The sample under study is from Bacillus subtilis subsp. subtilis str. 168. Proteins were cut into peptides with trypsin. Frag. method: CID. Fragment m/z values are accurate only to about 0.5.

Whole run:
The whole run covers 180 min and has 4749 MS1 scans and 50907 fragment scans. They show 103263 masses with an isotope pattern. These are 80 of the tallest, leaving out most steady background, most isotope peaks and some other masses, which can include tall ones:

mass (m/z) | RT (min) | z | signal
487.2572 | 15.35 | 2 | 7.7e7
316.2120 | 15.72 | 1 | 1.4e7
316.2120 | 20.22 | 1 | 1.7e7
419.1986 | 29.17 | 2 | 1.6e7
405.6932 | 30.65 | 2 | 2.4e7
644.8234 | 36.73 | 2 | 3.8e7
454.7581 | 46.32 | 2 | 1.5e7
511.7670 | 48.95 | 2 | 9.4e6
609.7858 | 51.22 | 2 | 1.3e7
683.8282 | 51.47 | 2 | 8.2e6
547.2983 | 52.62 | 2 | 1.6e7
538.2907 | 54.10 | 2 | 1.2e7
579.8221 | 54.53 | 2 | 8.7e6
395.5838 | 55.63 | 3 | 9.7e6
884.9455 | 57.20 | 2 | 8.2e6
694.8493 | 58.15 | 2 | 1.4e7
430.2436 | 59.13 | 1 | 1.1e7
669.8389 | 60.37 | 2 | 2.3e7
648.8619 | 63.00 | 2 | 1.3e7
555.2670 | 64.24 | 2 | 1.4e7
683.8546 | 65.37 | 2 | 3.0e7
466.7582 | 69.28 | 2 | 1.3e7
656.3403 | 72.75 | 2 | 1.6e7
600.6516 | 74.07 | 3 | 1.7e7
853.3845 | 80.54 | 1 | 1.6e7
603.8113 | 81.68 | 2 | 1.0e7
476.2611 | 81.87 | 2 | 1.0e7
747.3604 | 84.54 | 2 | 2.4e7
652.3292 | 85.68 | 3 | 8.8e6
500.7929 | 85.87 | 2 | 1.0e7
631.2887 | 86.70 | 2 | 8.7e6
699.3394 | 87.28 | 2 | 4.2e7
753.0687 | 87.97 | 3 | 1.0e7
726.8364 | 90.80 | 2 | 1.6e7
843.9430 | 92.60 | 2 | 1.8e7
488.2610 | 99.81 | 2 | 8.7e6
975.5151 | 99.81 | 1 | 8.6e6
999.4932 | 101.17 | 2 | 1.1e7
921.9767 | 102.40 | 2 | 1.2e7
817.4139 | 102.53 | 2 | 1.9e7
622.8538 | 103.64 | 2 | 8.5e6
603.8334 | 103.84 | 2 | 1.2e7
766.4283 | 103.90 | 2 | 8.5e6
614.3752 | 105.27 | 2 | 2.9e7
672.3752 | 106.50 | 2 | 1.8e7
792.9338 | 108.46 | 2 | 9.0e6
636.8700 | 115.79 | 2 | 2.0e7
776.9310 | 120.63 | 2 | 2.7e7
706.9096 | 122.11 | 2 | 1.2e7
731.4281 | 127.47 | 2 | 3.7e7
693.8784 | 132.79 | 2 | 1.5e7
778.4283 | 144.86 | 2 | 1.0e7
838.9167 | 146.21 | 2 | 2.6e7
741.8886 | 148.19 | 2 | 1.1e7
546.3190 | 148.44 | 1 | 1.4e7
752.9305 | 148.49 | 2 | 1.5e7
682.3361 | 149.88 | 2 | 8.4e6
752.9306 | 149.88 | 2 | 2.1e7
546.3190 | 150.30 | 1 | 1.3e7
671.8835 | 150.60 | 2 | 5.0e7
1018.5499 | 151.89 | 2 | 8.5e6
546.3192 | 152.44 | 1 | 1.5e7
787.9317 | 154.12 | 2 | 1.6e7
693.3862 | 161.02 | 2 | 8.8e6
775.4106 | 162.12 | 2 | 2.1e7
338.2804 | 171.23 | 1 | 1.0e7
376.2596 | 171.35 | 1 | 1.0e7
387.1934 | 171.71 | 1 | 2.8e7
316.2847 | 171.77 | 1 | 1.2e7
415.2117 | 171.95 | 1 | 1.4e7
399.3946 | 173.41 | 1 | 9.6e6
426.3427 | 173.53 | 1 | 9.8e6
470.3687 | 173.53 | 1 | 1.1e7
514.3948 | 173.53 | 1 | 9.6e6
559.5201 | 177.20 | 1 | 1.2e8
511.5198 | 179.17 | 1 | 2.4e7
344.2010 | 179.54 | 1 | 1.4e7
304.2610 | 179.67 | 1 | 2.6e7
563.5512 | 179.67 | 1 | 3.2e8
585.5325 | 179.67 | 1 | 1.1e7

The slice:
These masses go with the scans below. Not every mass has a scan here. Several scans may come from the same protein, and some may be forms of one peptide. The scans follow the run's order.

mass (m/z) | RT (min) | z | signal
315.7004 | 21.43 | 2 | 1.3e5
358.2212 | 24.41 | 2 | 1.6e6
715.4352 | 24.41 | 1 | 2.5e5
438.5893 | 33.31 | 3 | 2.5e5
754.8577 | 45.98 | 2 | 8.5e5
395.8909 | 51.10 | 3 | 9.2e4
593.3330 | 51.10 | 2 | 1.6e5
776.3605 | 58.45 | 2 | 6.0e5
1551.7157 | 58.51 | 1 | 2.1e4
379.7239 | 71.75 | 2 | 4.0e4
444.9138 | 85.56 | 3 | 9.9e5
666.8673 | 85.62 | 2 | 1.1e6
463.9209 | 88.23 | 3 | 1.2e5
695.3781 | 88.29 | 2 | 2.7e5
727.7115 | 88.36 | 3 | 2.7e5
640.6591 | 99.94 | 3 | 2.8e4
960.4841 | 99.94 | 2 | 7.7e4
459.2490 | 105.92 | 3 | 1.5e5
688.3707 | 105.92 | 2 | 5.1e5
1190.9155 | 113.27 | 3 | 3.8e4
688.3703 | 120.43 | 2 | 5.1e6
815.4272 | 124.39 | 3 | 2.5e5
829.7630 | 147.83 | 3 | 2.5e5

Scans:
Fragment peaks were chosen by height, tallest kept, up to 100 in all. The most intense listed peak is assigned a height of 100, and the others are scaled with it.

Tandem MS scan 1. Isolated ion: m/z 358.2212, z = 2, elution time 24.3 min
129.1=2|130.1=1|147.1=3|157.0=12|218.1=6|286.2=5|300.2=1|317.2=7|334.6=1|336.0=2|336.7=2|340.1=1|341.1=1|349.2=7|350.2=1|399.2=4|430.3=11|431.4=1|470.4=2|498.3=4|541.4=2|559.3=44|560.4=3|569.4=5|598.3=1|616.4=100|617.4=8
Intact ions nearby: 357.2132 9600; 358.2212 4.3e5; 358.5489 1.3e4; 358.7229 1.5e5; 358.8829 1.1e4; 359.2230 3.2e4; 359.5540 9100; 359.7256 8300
Potential peptides: {"VGELVAK": 0.99}
Source protein: Large ribosomal subunit protein uL18 (rplR, P46899)
Annotated peaks:
616.4  y6
559.3  y5
157.0  b2
430.3  y4
617.4  y6 13C
349.2  precursor-H2O 2+
317.2  y3
218.1  y2
286.2  b3
569.4  b6
399.2  b4
498.3  b5
147.1  y1
560.4  y5 13C
470.4  a5
431.4  y4 13C

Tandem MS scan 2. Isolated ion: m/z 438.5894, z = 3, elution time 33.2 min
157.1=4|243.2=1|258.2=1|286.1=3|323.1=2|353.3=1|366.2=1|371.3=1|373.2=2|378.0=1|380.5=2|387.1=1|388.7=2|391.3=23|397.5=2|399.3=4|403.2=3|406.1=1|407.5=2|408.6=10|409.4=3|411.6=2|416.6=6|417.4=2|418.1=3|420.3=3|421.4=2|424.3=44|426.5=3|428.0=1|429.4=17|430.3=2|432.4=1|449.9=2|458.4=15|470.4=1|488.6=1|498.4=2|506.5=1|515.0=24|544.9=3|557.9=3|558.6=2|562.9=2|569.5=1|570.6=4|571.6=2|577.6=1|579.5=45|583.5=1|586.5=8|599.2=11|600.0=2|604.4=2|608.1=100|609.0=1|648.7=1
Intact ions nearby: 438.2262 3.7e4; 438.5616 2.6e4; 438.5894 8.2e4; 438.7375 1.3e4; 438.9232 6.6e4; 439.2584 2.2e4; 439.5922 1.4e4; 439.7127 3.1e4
Compared with scan 1, this peptide measures about 598.32 Da heavier. The peaks in common include that scan's b2, b3 and b4.
Potential peptides: {"VGELVAK[Carbamyl]RAAEK": 0.80}
Source protein: Large ribosomal subunit protein uL18 (rplR, P46899), if the peptide is right
Annotated peaks:
608.1  y11 2+
579.5  y10 2+
515.0  y9 2+
458.4  y8 2+
599.2  y11-H2O 2+ or y11-NH3 2+
408.6  y7 2+
399.3  b4
157.1  b2
418.1  y4
286.1  b3

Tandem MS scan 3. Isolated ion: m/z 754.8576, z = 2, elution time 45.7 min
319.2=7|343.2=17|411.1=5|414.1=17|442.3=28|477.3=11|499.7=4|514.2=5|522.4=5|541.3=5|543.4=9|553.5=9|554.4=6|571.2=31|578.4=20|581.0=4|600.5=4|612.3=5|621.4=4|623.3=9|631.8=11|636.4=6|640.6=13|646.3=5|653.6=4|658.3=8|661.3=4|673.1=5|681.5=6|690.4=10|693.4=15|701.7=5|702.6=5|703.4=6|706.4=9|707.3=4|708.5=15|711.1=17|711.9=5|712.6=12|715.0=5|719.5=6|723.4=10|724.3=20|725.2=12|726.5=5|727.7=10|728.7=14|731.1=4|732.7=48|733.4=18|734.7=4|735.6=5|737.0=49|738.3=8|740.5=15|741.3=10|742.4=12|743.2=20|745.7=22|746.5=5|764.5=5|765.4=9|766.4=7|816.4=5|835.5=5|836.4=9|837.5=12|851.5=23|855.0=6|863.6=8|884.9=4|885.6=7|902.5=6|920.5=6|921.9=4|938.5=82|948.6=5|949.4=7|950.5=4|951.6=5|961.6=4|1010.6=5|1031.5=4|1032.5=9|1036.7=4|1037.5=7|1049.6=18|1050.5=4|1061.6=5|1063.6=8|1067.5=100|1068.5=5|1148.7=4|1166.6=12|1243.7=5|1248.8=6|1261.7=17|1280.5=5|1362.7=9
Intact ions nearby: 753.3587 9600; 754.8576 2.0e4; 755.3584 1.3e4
Potential peptides: {"DLNVESTGDTSAATK": 0.99}
Source protein: Large ribosomal subunit protein uL18 (rplR, P46899)
Annotated peaks:
1067.5  y11
938.5  y10
571.2  b5
442.3  b4
851.5  y9
578.4  y6
1049.6  y11-H2O
343.2  b3
1261.7  b13
693.4  y7
1166.6  y12
742.4  b7-NH3
477.3  y5
1362.7  b14
1032.5  b10
658.3  b6
319.2  y3
920.5  y10-H2O
1068.5  y11 13C
816.4  b8
1148.7  y12-H2O

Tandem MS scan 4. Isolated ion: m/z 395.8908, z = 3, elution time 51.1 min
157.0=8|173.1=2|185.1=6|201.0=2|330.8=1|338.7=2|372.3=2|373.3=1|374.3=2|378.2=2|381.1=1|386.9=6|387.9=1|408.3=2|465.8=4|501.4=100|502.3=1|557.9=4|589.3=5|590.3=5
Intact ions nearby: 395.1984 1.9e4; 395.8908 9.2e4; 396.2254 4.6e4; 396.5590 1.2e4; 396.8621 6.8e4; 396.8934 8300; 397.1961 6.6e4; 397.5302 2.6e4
Potential peptides: {"ALADAAREAGLK": 0.99}
Source protein: Large ribosomal subunit protein uL18 (rplR, P46899)
Annotated peaks:
501.4  y10 2+
157.0  a2
185.1  b2
557.9  y11 2+
465.8  y9 2+
408.3  y8 2+

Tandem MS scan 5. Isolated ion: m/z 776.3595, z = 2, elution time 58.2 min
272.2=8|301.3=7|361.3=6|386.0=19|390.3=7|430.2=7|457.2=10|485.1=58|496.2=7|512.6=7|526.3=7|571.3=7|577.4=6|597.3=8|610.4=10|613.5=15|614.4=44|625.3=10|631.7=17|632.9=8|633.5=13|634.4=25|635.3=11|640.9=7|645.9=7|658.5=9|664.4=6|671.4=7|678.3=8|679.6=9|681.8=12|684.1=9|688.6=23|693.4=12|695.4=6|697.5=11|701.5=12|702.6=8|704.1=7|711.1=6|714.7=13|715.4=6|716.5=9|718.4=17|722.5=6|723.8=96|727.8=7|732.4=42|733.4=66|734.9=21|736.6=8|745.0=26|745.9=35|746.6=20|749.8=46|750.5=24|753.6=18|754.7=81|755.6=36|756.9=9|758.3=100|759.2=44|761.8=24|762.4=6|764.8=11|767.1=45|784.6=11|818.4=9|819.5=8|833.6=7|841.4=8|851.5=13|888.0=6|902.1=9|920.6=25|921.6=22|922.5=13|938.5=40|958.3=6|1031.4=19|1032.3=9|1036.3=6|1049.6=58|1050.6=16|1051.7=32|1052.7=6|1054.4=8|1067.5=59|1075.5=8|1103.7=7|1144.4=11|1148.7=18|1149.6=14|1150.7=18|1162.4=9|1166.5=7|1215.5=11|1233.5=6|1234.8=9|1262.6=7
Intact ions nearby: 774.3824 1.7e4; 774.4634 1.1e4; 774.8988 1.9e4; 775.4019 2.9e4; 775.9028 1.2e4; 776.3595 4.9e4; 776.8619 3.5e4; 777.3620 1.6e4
Relative to scan 3, the neutral mass is about 43.00 Da heavier. The peaks in common include scan 3's y7, y9, y10 and y11. Shifted by that mass: scan 3's b4 to 485.1, b5 to 614.4, b6 to 701.5, b10 to 1075.5.
Potential peptides: {"[Carbamyl]-DLNVESTGDTSAATK": 0.85}
Source protein: Large ribosomal subunit protein uL18 (rplR, P46899)
Annotated peaks:
1067.5  y11
485.1  b4
767.1  precursor-H2O 2+
614.4  b5
938.5  y10
750.5  y8
851.5  y9
701.5  b6
693.4  y7
697.5  y14 2+
1215.5  b12-H2O
1144.4  b11-H2O
457.2  a4
1162.4  b11
597.3  b5-NH3
1075.5  b10
272.2  b2
841.4  b8-H2O
301.3  y3-H2O
1262.6  y13-H2O
640.9  y13 2+
390.3  y4
1233.5  b12

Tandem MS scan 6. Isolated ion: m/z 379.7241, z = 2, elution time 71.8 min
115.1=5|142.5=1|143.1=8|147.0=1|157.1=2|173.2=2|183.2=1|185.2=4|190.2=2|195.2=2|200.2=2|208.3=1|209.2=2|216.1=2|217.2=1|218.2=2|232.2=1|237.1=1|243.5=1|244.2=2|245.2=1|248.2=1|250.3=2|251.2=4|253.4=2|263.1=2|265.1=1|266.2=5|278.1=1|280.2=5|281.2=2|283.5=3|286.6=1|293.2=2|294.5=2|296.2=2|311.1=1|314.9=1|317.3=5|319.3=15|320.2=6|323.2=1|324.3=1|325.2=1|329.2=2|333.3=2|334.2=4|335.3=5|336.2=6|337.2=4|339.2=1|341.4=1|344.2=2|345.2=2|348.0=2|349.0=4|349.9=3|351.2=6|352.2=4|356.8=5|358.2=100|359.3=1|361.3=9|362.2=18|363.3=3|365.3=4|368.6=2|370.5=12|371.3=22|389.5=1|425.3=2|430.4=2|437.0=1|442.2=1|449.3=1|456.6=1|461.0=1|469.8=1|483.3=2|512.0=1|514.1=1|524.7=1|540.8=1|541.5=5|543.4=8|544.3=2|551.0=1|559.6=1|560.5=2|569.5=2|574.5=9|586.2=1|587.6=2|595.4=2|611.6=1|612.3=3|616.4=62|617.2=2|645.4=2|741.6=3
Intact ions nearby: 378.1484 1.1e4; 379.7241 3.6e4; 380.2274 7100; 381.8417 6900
Against scan 1, the neutral mass is about 43.01 Da heavier. The peaks in common include that scan's y3, y4 and y6. Shifted by that mass: scan 1's b6 to 612.3.
Potential peptides: {"[Carbamyl]-VGELVAK": 0.80}
Source protein: Large ribosomal subunit protein uL18 (rplR, P46899), if the peptide is right
Annotated peaks:
616.4  y6
370.5  precursor-H2O 2+
143.1  b1
115.1  a1
317.3  y3
612.3  b6
430.4  y4

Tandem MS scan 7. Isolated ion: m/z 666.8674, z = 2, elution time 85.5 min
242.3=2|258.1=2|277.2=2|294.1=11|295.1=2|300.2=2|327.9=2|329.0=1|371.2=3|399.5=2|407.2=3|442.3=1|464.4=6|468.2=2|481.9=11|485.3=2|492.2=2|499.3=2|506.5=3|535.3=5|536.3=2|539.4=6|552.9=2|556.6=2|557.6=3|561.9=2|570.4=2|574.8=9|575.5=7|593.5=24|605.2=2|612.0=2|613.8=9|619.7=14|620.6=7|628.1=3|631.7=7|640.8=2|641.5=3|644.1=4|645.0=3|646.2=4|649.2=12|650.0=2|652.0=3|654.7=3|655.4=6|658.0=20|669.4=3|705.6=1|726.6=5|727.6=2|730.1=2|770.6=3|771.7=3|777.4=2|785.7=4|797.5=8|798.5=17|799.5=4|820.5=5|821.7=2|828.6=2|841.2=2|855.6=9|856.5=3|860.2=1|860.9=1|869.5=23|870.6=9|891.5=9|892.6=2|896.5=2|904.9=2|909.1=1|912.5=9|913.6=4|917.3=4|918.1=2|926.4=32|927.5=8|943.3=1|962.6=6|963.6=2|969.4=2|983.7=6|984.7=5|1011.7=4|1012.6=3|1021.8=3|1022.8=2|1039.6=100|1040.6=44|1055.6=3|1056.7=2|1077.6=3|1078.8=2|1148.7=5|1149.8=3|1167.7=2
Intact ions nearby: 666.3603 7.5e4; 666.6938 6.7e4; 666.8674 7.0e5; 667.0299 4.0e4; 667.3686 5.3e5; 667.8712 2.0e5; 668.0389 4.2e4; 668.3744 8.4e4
Potential peptides: {"ALADAAREAGLKF": 0.99}
Source protein: Large ribosomal subunit protein uL18 (rplR, P46899)
Annotated peaks:
1039.6  b11
1040.6  b11 13C
926.4  b10
869.5  b9
658.0  precursor-H2O 2+
798.5  b8
294.1  y2
481.9  y9 2+
574.8  y11 2+
891.5  y8
870.6  b9 13C
927.5  b10 13C
464.4  y4
962.6  y9
1148.7  y11
820.5  y7
535.3  y5
799.5  b8 13C
669.4  b7
407.2  y3
1077.6  y10
371.2  b4
892.6  y8 13C
1078.8  y10 13C
536.3  y5 13C
1167.7  b12
821.7  y7 13C
963.6  y9 13C

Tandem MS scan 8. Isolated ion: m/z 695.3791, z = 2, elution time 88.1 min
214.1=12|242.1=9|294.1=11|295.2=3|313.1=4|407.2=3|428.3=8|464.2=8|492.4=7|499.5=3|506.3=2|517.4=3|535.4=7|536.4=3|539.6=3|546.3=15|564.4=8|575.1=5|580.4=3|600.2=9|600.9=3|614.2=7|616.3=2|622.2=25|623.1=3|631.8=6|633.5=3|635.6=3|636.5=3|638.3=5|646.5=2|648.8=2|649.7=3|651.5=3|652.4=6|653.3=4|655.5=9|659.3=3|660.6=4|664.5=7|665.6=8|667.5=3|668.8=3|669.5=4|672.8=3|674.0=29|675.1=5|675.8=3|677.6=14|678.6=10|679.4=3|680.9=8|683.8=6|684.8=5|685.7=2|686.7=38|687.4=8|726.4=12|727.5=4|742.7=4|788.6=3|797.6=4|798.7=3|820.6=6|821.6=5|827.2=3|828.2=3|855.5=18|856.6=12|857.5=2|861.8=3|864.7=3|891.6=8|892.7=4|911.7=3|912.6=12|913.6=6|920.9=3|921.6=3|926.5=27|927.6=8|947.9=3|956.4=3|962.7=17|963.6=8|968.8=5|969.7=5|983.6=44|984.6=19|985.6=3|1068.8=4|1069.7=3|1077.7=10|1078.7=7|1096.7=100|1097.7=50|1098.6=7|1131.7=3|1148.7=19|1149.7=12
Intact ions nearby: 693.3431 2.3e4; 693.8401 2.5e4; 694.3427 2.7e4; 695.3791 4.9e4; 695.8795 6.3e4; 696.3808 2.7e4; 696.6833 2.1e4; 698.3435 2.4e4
Relative to scan 7, this peptide measures about 57.02 Da heavier. The peaks in common include scan 7's y3, y4, y5, y7, y8, y9, y10 and y11. Shifted by that mass: that scan's b4 to 428.3, b7 to 726.4, b8 to 855.5, b9 to 926.5, b10 to 983.6.
Potential peptides: {"[Carbamidomethyl]-ALADAAREAGLKF": 0.85}
Source protein: Large ribosomal subunit protein uL18 (rplR, P46899)
Annotated peaks:
1096.7  b11
1097.7  b11 13C
983.6  b10
686.7  precursor-H2O 2+
926.5  b9
1148.7  y11
984.6  b10 13C
855.5  b8
962.7  y9
214.1  a2
726.4  b7
856.6  b8 13C
1149.7  y11 13C
294.1  y2
1077.7  y10
242.1  b2
428.3  b4
891.6  y8
963.6  y9 13C
464.2  y4
927.6  b9 13C
535.4  y5
664.5  y6
820.6  y7
892.7  y8 13C
727.5  b7 13C
407.2  y3
536.4  y5 13C
517.4  y5-H2O

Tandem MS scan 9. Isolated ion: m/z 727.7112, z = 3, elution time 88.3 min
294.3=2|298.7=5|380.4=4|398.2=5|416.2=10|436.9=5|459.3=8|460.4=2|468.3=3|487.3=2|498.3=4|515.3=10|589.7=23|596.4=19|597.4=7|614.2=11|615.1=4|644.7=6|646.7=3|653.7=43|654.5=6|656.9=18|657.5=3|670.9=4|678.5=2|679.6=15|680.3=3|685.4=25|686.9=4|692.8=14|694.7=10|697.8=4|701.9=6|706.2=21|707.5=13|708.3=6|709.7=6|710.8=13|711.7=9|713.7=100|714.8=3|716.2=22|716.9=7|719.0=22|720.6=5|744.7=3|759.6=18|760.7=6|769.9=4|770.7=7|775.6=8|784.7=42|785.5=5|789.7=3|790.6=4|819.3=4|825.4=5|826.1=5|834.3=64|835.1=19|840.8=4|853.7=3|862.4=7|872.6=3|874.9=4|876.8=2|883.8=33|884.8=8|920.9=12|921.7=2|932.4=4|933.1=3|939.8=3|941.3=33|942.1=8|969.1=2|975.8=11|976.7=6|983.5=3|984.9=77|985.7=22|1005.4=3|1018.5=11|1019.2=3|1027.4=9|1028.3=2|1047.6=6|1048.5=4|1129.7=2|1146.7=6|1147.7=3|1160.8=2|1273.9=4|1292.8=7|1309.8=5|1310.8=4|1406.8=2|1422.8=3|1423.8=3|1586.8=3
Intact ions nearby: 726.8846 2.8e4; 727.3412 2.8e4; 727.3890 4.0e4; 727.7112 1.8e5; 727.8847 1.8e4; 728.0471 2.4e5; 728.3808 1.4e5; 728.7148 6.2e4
Potential peptides: {"[Carbamyl]-GISDVVFDRGGYLYHGRVK": 0.65}
Source protein: Large ribosomal subunit protein uL18 (rplR, P46899), if the peptide is right
Annotated peaks:
984.9  y17 2+
834.3  y14 2+
653.7  y11 2+
784.7  y13 2+
941.3  y16 2+
883.8  y15 2+
589.7  y15 3+
596.4  y5
656.9  y17 3+
759.6  y6
710.8  y12 2+
614.2  b6
416.2  b4
694.7  y18 3+
515.3  b5
775.6  y13-H2O 2+
459.3  y4
597.4  y5 13C
1146.7  b11
760.7  y6 13C
1309.8  b12
398.2  b4-H2O
615.1  b6 13C
1310.8  b12 13C
872.6  y7
1423.8  b13 13C
1422.8  b13
1147.7  b11 13C
460.4  y4 13C

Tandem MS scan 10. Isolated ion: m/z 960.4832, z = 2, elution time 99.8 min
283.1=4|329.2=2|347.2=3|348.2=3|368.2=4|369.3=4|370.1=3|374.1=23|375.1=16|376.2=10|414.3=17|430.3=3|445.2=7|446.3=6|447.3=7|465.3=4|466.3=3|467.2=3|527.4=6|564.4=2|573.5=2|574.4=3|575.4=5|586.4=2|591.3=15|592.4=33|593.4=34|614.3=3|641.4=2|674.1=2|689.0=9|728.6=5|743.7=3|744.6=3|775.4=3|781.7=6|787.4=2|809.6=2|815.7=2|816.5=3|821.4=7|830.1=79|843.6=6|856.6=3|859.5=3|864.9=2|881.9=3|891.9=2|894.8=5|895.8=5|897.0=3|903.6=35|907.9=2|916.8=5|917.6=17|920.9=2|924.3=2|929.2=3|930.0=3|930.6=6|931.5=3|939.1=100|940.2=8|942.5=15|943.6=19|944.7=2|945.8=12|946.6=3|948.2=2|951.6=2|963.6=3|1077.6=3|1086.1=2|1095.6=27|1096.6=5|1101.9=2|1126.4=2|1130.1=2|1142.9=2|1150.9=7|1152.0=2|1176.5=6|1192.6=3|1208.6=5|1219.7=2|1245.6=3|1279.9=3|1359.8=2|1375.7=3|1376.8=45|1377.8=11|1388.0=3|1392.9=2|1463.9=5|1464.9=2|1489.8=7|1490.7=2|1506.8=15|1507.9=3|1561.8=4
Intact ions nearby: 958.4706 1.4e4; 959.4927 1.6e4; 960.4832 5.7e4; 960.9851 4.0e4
Potential peptides: {"[Carbamyl]-AFPGQPAIHDDSNIPGLK": 0.85}
Source protein: Probable NADH-dependent flavin oxidoreductase YqiG (yqiG, P54524)
Annotated peaks:
830.1  y16 2+
1376.8  y13
903.6  y17 2+
1095.6  y10
414.3  y4
1506.8  b14
1377.8  y13 13C
689.0  y13 2+
1489.8  b14-NH3
843.6  y8
728.6  y7
1096.6  y10 13C
1208.6  y11
1561.8  y15
1507.9  b14 13C
1375.7  b13-H2O
1192.6  b11
1490.7  b14-NH3 13C
1359.8  y13-NH3

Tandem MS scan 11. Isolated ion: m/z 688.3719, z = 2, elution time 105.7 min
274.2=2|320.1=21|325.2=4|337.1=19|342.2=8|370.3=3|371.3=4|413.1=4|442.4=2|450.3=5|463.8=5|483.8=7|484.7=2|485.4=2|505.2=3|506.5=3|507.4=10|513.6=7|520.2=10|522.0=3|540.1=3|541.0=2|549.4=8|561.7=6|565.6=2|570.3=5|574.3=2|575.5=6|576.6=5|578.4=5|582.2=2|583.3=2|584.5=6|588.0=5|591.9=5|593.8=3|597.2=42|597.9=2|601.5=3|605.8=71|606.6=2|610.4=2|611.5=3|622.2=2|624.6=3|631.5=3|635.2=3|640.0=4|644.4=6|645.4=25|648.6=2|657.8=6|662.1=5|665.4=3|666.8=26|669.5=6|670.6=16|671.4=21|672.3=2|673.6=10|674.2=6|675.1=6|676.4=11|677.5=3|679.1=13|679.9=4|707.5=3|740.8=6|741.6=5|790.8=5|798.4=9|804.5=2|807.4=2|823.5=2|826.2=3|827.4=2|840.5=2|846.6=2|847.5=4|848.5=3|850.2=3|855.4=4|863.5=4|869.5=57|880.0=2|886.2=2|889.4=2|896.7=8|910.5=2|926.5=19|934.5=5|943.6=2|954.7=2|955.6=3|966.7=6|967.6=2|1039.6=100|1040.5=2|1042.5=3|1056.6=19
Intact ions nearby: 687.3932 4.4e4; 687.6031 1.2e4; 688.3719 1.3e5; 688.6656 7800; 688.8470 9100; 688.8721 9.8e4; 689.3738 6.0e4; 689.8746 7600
Relative to scan 7, this peptide measures about 43.01 Da heavier. Shared peaks include scan 7's b4, b7, b8, b9, b10 and b11. Moved by the same mass: scan 7's y2 to 337.1, y3 to 450.3, y4 to 507.4, y5 to 578.4, y7 to 863.5.
Potential peptides: {"ALADAAREAGLK[Carbamyl]F": 0.90}
Source protein: Large ribosomal subunit protein uL18 (rplR, P46899)
Annotated peaks:
1039.6  b11
605.8  b12 2+
869.5  b9
320.1  y2-NH3
337.1  y2
926.5  b10
520.2  b11 2+
507.4  y4
798.4  b8
669.5  b7
450.3  y3
934.5  y8
578.4  y5
371.3  b4
863.5  y7
707.5  y6
1040.5  b11 13C
442.4  b5

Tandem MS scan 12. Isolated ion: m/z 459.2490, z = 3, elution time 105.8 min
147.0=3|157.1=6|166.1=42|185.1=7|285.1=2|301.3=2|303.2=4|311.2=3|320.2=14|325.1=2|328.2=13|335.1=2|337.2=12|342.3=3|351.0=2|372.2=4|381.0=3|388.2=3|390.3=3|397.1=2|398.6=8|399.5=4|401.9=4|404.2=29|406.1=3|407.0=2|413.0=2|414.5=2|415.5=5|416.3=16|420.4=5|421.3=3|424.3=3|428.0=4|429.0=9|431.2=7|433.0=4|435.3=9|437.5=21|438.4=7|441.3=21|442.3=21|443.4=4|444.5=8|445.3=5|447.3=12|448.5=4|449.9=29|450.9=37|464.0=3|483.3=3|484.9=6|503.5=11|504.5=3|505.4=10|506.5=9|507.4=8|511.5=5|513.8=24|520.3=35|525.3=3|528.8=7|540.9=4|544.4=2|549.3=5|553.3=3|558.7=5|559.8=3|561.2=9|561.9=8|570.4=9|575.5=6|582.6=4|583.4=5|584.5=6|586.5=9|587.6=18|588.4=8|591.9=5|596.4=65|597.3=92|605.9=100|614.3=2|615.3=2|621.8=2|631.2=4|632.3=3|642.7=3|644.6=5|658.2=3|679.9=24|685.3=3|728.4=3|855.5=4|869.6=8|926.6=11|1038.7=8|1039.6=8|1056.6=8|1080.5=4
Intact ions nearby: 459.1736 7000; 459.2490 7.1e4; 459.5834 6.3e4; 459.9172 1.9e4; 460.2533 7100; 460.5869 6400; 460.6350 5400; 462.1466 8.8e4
Same neutral mass as scan 11, in a different charge state and at about the same time. Shared peaks include scan 11's b5, b10, b11 2+, b12 2+ and y2.
Potential peptides: {"ALADAAREAGLK[Carbamyl]F": 0.90}
Source protein: Large ribosomal subunit protein uL18 (rplR, P46899)
Annotated peaks:
605.9  b12 2+
597.3  b12-H2O 2+ or b12-NH3 2+
596.4  y11 2+
166.1  y1
520.3  b11 2+
404.2  b12 3+
442.3  b5
320.2  y2-NH3
337.2  y2
503.5  y9 2+
926.6  b10
435.3  b9 2+
561.2  y10 2+ or y5-NH3
185.1  b2
157.1  a2
443.4  b5 13C

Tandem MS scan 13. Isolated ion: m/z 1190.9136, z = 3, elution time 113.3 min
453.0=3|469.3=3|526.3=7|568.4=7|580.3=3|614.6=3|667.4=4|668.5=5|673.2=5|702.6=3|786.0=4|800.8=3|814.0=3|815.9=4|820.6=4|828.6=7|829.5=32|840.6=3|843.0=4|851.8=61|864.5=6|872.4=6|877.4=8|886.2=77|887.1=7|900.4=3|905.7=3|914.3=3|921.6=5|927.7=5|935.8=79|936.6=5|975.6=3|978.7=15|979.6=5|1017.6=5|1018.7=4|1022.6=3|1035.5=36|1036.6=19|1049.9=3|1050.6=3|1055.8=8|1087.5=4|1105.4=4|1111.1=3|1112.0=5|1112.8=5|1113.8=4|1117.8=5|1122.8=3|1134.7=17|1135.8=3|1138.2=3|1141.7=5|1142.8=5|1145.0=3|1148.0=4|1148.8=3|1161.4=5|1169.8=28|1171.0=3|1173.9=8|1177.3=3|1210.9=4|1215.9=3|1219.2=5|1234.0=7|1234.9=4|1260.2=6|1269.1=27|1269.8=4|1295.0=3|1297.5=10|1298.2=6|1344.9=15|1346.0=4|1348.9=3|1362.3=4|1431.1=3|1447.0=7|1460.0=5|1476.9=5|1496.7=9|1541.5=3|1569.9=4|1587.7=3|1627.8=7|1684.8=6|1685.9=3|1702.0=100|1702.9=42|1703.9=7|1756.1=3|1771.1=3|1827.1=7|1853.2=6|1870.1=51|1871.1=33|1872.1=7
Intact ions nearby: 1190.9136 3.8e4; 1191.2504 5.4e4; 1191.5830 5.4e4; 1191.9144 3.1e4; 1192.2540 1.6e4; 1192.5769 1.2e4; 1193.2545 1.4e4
Potential peptides: {"[Carbamyl]-AVVQIHHGGIEC[Carbamidomethyl]PSELVPQQDVVGPSDVFDNGK": 0.60}
Source protein: Probable NADH-dependent flavin oxidoreductase YqiG (yqiG, P54524), if the peptide is right
Annotated peaks:
1702.0  y16
935.8  b17 2+
886.2  b16 2+
851.8  y16 2+
1870.1  b17
1702.9  y16 13C
1035.5  y10
1871.1  b17 13C
829.5  b15 2+
1169.8  b21 2+
1269.1  b23 2+
1036.6  y10 13C
1134.7  y11
978.7  y9
1344.9  b12
1297.5  b24 2+
1055.8  b10
828.6  b7
1447.0  b27 2+
979.6  y9 13C
1017.6  y10-H2O
1476.9  y14
1569.9  b29 2+
1348.9  y13
1135.8  y11 13C
1771.1  b16

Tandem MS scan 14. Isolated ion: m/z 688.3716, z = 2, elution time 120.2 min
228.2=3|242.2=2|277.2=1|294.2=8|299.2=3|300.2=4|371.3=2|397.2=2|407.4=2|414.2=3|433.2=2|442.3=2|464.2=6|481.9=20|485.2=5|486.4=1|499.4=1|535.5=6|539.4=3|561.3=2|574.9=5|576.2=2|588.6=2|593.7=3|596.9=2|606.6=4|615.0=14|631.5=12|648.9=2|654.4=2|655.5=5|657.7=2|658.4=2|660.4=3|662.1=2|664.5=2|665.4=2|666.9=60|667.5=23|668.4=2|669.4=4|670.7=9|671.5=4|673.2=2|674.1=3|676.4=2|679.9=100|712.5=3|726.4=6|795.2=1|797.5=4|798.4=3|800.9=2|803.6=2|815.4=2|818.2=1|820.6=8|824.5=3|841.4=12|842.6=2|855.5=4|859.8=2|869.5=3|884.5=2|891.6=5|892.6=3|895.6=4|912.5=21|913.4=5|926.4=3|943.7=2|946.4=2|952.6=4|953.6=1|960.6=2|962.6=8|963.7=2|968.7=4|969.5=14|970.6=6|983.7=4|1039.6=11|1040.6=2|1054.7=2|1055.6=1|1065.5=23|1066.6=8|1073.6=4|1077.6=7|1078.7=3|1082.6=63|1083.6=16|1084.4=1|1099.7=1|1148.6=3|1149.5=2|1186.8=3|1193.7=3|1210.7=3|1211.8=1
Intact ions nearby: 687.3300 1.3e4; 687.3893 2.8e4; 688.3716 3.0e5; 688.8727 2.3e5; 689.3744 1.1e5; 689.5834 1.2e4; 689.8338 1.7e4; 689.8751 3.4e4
Compared with scan 8, this peptide measures about 14.02 Da lighter. Shared peaks include that scan's y3, y5, y6, y7, y8, y9, y10 and y11. Moved by the same mass: that scan's b2 to 228.2, b4 to 414.2, b7 to 712.5, b8 to 841.4, b9 to 912.5.
Potential peptides: {"[Carbamyl]-ALADAAREAGLKF": 0.90}
Source protein: Large ribosomal subunit protein uL18 (rplR, P46899)
Annotated peaks:
1082.6  b11
1065.5  b11-NH3
912.5  b9
481.9  y9 2+
1083.6  b11 13C
969.5  b10
841.4  b8
631.5  y12 2+
1066.6  b11-NH3 13C
962.6  y9
294.2  y2
820.6  y7
1077.6  y10
535.5  y5
970.6  b10 13C
574.9  y11 2+
485.2  b5
913.4  b9 13C
891.6  y8
952.6  b10-NH3
1148.6  y11
228.2  b2
1193.7  b12-NH3
1210.7  b12
414.2  b4
824.5  b8-NH3
1078.7  y10 13C
892.6  y8 13C
299.2  b3
712.5  b7
664.5  y6
963.7  y9 13C
842.6  b8 13C
407.4  y3
1149.5  y11 13C
953.6  b10-NH3 13C
1211.8  b12 13C
486.4  b5 13C

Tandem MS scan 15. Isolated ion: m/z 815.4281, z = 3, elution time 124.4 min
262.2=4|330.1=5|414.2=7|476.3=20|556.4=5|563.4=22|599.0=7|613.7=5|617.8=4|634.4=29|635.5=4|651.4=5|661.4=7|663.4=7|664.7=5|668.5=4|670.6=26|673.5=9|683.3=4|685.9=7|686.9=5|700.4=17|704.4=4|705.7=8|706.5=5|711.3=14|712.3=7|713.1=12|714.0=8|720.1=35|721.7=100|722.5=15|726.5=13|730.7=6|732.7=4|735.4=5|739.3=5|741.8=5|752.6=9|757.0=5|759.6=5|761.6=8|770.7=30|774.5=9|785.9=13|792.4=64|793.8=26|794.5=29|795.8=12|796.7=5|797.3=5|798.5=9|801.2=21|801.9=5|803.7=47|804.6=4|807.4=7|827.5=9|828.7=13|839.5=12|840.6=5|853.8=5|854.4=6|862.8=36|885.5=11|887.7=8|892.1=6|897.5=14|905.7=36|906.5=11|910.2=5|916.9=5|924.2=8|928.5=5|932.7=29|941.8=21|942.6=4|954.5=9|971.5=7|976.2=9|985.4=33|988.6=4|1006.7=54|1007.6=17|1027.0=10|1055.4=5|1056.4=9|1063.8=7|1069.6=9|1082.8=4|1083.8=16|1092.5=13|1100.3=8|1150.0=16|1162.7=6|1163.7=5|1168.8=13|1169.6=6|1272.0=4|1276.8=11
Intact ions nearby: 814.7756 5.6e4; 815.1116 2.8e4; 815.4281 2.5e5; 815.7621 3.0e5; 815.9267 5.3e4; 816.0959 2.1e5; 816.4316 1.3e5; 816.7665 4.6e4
Potential peptides: {"HIYAQIIDDVNGVTLASASTLDK": 0.99}
Source protein: Large ribosomal subunit protein uL18 (rplR, P46899)
Annotated peaks:
721.7  y7
792.4  y8
1006.7  y10
803.7  y16 2+
905.7  y9
862.8  b16 2+
720.1  b13 2+
985.4  b19 2+
770.7  b14 2+
634.4  y6
794.5  y16-H2O 2+
932.7  b18-H2O 2+
670.6  b12 2+
563.4  y5
941.8  b18 2+
476.3  y4
1007.6  y10 13C
1150.0  b22 2+
1168.8  b10
726.5  b6
1092.5  b21 2+
839.5  b7
1276.8  y13
906.5  y9 13C
954.5  b8
976.2  b19-H2O 2+
774.5  y8-H2O
1069.6  b9
414.2  b3
1169.6  b10 13C
1162.7  y12
840.6  b7 13C
1163.7  y12 13C
262.2  y2
988.6  y10-H2O
635.5  y6 13C
704.4  y7-NH3

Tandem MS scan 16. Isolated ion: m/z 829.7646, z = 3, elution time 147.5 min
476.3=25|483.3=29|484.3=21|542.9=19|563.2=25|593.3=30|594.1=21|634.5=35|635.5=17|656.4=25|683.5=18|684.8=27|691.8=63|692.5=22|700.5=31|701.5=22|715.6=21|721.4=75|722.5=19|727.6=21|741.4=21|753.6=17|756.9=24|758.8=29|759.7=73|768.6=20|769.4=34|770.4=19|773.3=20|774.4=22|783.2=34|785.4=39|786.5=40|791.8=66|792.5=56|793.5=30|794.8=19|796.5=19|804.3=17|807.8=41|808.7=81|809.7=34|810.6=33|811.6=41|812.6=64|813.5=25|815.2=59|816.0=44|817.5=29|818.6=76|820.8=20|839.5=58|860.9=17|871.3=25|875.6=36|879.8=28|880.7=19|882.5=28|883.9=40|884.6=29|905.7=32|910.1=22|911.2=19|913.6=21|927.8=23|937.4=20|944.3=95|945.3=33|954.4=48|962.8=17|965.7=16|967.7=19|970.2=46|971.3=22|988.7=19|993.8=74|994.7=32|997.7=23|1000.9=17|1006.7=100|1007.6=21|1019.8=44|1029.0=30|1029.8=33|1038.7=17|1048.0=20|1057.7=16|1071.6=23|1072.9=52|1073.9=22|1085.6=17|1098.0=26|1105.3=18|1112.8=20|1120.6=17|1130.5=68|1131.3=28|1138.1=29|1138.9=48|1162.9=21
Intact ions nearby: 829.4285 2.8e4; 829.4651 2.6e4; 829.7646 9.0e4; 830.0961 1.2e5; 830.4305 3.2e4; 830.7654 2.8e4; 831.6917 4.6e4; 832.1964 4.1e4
Compared with scan 15, this peptide measures about 43.01 Da heavier. The peaks in common include scan 15's y4, y5, y6, y7, y8, y9 and y10. Moved by the same mass, divided by the ion's charge: that scan's b6 to 769.4, b7 to 882.5, b9 to 1112.8, b12 2+ to 691.8, b16 2+ to 883.9.
Potential peptides: {"[Carbamyl]-HIYAQIIDDVNGVTLASASTLDK": 0.65}
Source protein: Large ribosomal subunit protein uL18 (rplR, P46899), if the peptide is right
Annotated peaks:
1006.7  y10
721.4  y7
691.8  b12 2+
792.5  y8
883.9  b16 2+
634.5  y6
769.4  b6
905.7  y9
793.5  y8 13C
882.5  b7
656.4  b5
563.2  y5
476.3  y4
997.7  b8 or b19-H2O 2+
927.8  b17 2+
1007.6  y10 13C
1112.8  b9
722.5  y7 13C
770.4  b6 13C
635.5  y6 13C

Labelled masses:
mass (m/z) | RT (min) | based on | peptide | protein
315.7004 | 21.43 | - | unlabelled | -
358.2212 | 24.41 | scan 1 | VGELVAK | rplR
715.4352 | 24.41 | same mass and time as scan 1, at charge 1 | VGELVAK | rplR
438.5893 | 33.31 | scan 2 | VGELVAK[Carbamyl]RAAEK (uncertain) | rplR, if the peptide is right
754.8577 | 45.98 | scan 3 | DLNVESTGDTSAATK | rplR
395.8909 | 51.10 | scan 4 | ALADAAREAGLK | rplR
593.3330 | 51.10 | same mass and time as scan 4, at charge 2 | ALADAAREAGLK | rplR
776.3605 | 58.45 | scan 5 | [Carbamyl]-DLNVESTGDTSAATK | rplR
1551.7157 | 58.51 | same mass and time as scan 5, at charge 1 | [Carbamyl]-DLNVESTGDTSAATK | rplR
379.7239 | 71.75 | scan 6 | [Carbamyl]-VGELVAK (uncertain) | rplR, if the peptide is right
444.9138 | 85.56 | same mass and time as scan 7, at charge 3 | ALADAAREAGLKF | rplR
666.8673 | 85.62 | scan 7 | ALADAAREAGLKF | rplR
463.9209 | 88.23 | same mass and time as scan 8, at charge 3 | [Carbamidomethyl]-ALADAAREAGLKF | rplR
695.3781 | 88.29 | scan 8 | [Carbamidomethyl]-ALADAAREAGLKF | rplR
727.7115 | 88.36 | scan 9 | [Carbamyl]-GISDVVFDRGGYLYHGRVK (uncertain) | rplR, if the peptide is right
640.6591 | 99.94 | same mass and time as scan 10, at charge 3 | [Carbamyl]-AFPGQPAIHDDSNIPGLK | yqiG
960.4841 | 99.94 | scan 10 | [Carbamyl]-AFPGQPAIHDDSNIPGLK | yqiG
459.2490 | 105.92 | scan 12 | ALADAAREAGLK[Carbamyl]F | rplR
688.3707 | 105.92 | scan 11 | ALADAAREAGLK[Carbamyl]F | rplR
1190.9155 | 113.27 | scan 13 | [Carbamyl]-AVVQIHHGGIEC[Carbamidomethyl]PSELVPQQDVVGPSDVFDNGK (uncertain) | yqiG, if the peptide is right
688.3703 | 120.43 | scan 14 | [Carbamyl]-ALADAAREAGLKF | rplR
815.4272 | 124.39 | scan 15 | HIYAQIIDDVNGVTLASASTLDK | rplR
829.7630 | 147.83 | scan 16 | [Carbamyl]-HIYAQIIDDVNGVTLASASTLDK (uncertain) | rplR, if the peptide is right

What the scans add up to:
- Scans 1, 3, 4, 5, 7, 8, 11, 12, 14 and 15: 5 peptides of Large ribosomal subunit protein uL18 (rplR, P46899). These scans cover residues 39-83 and 108-120 of its 120 residues. Scans 2, 6, 9 and 16 may belong here too.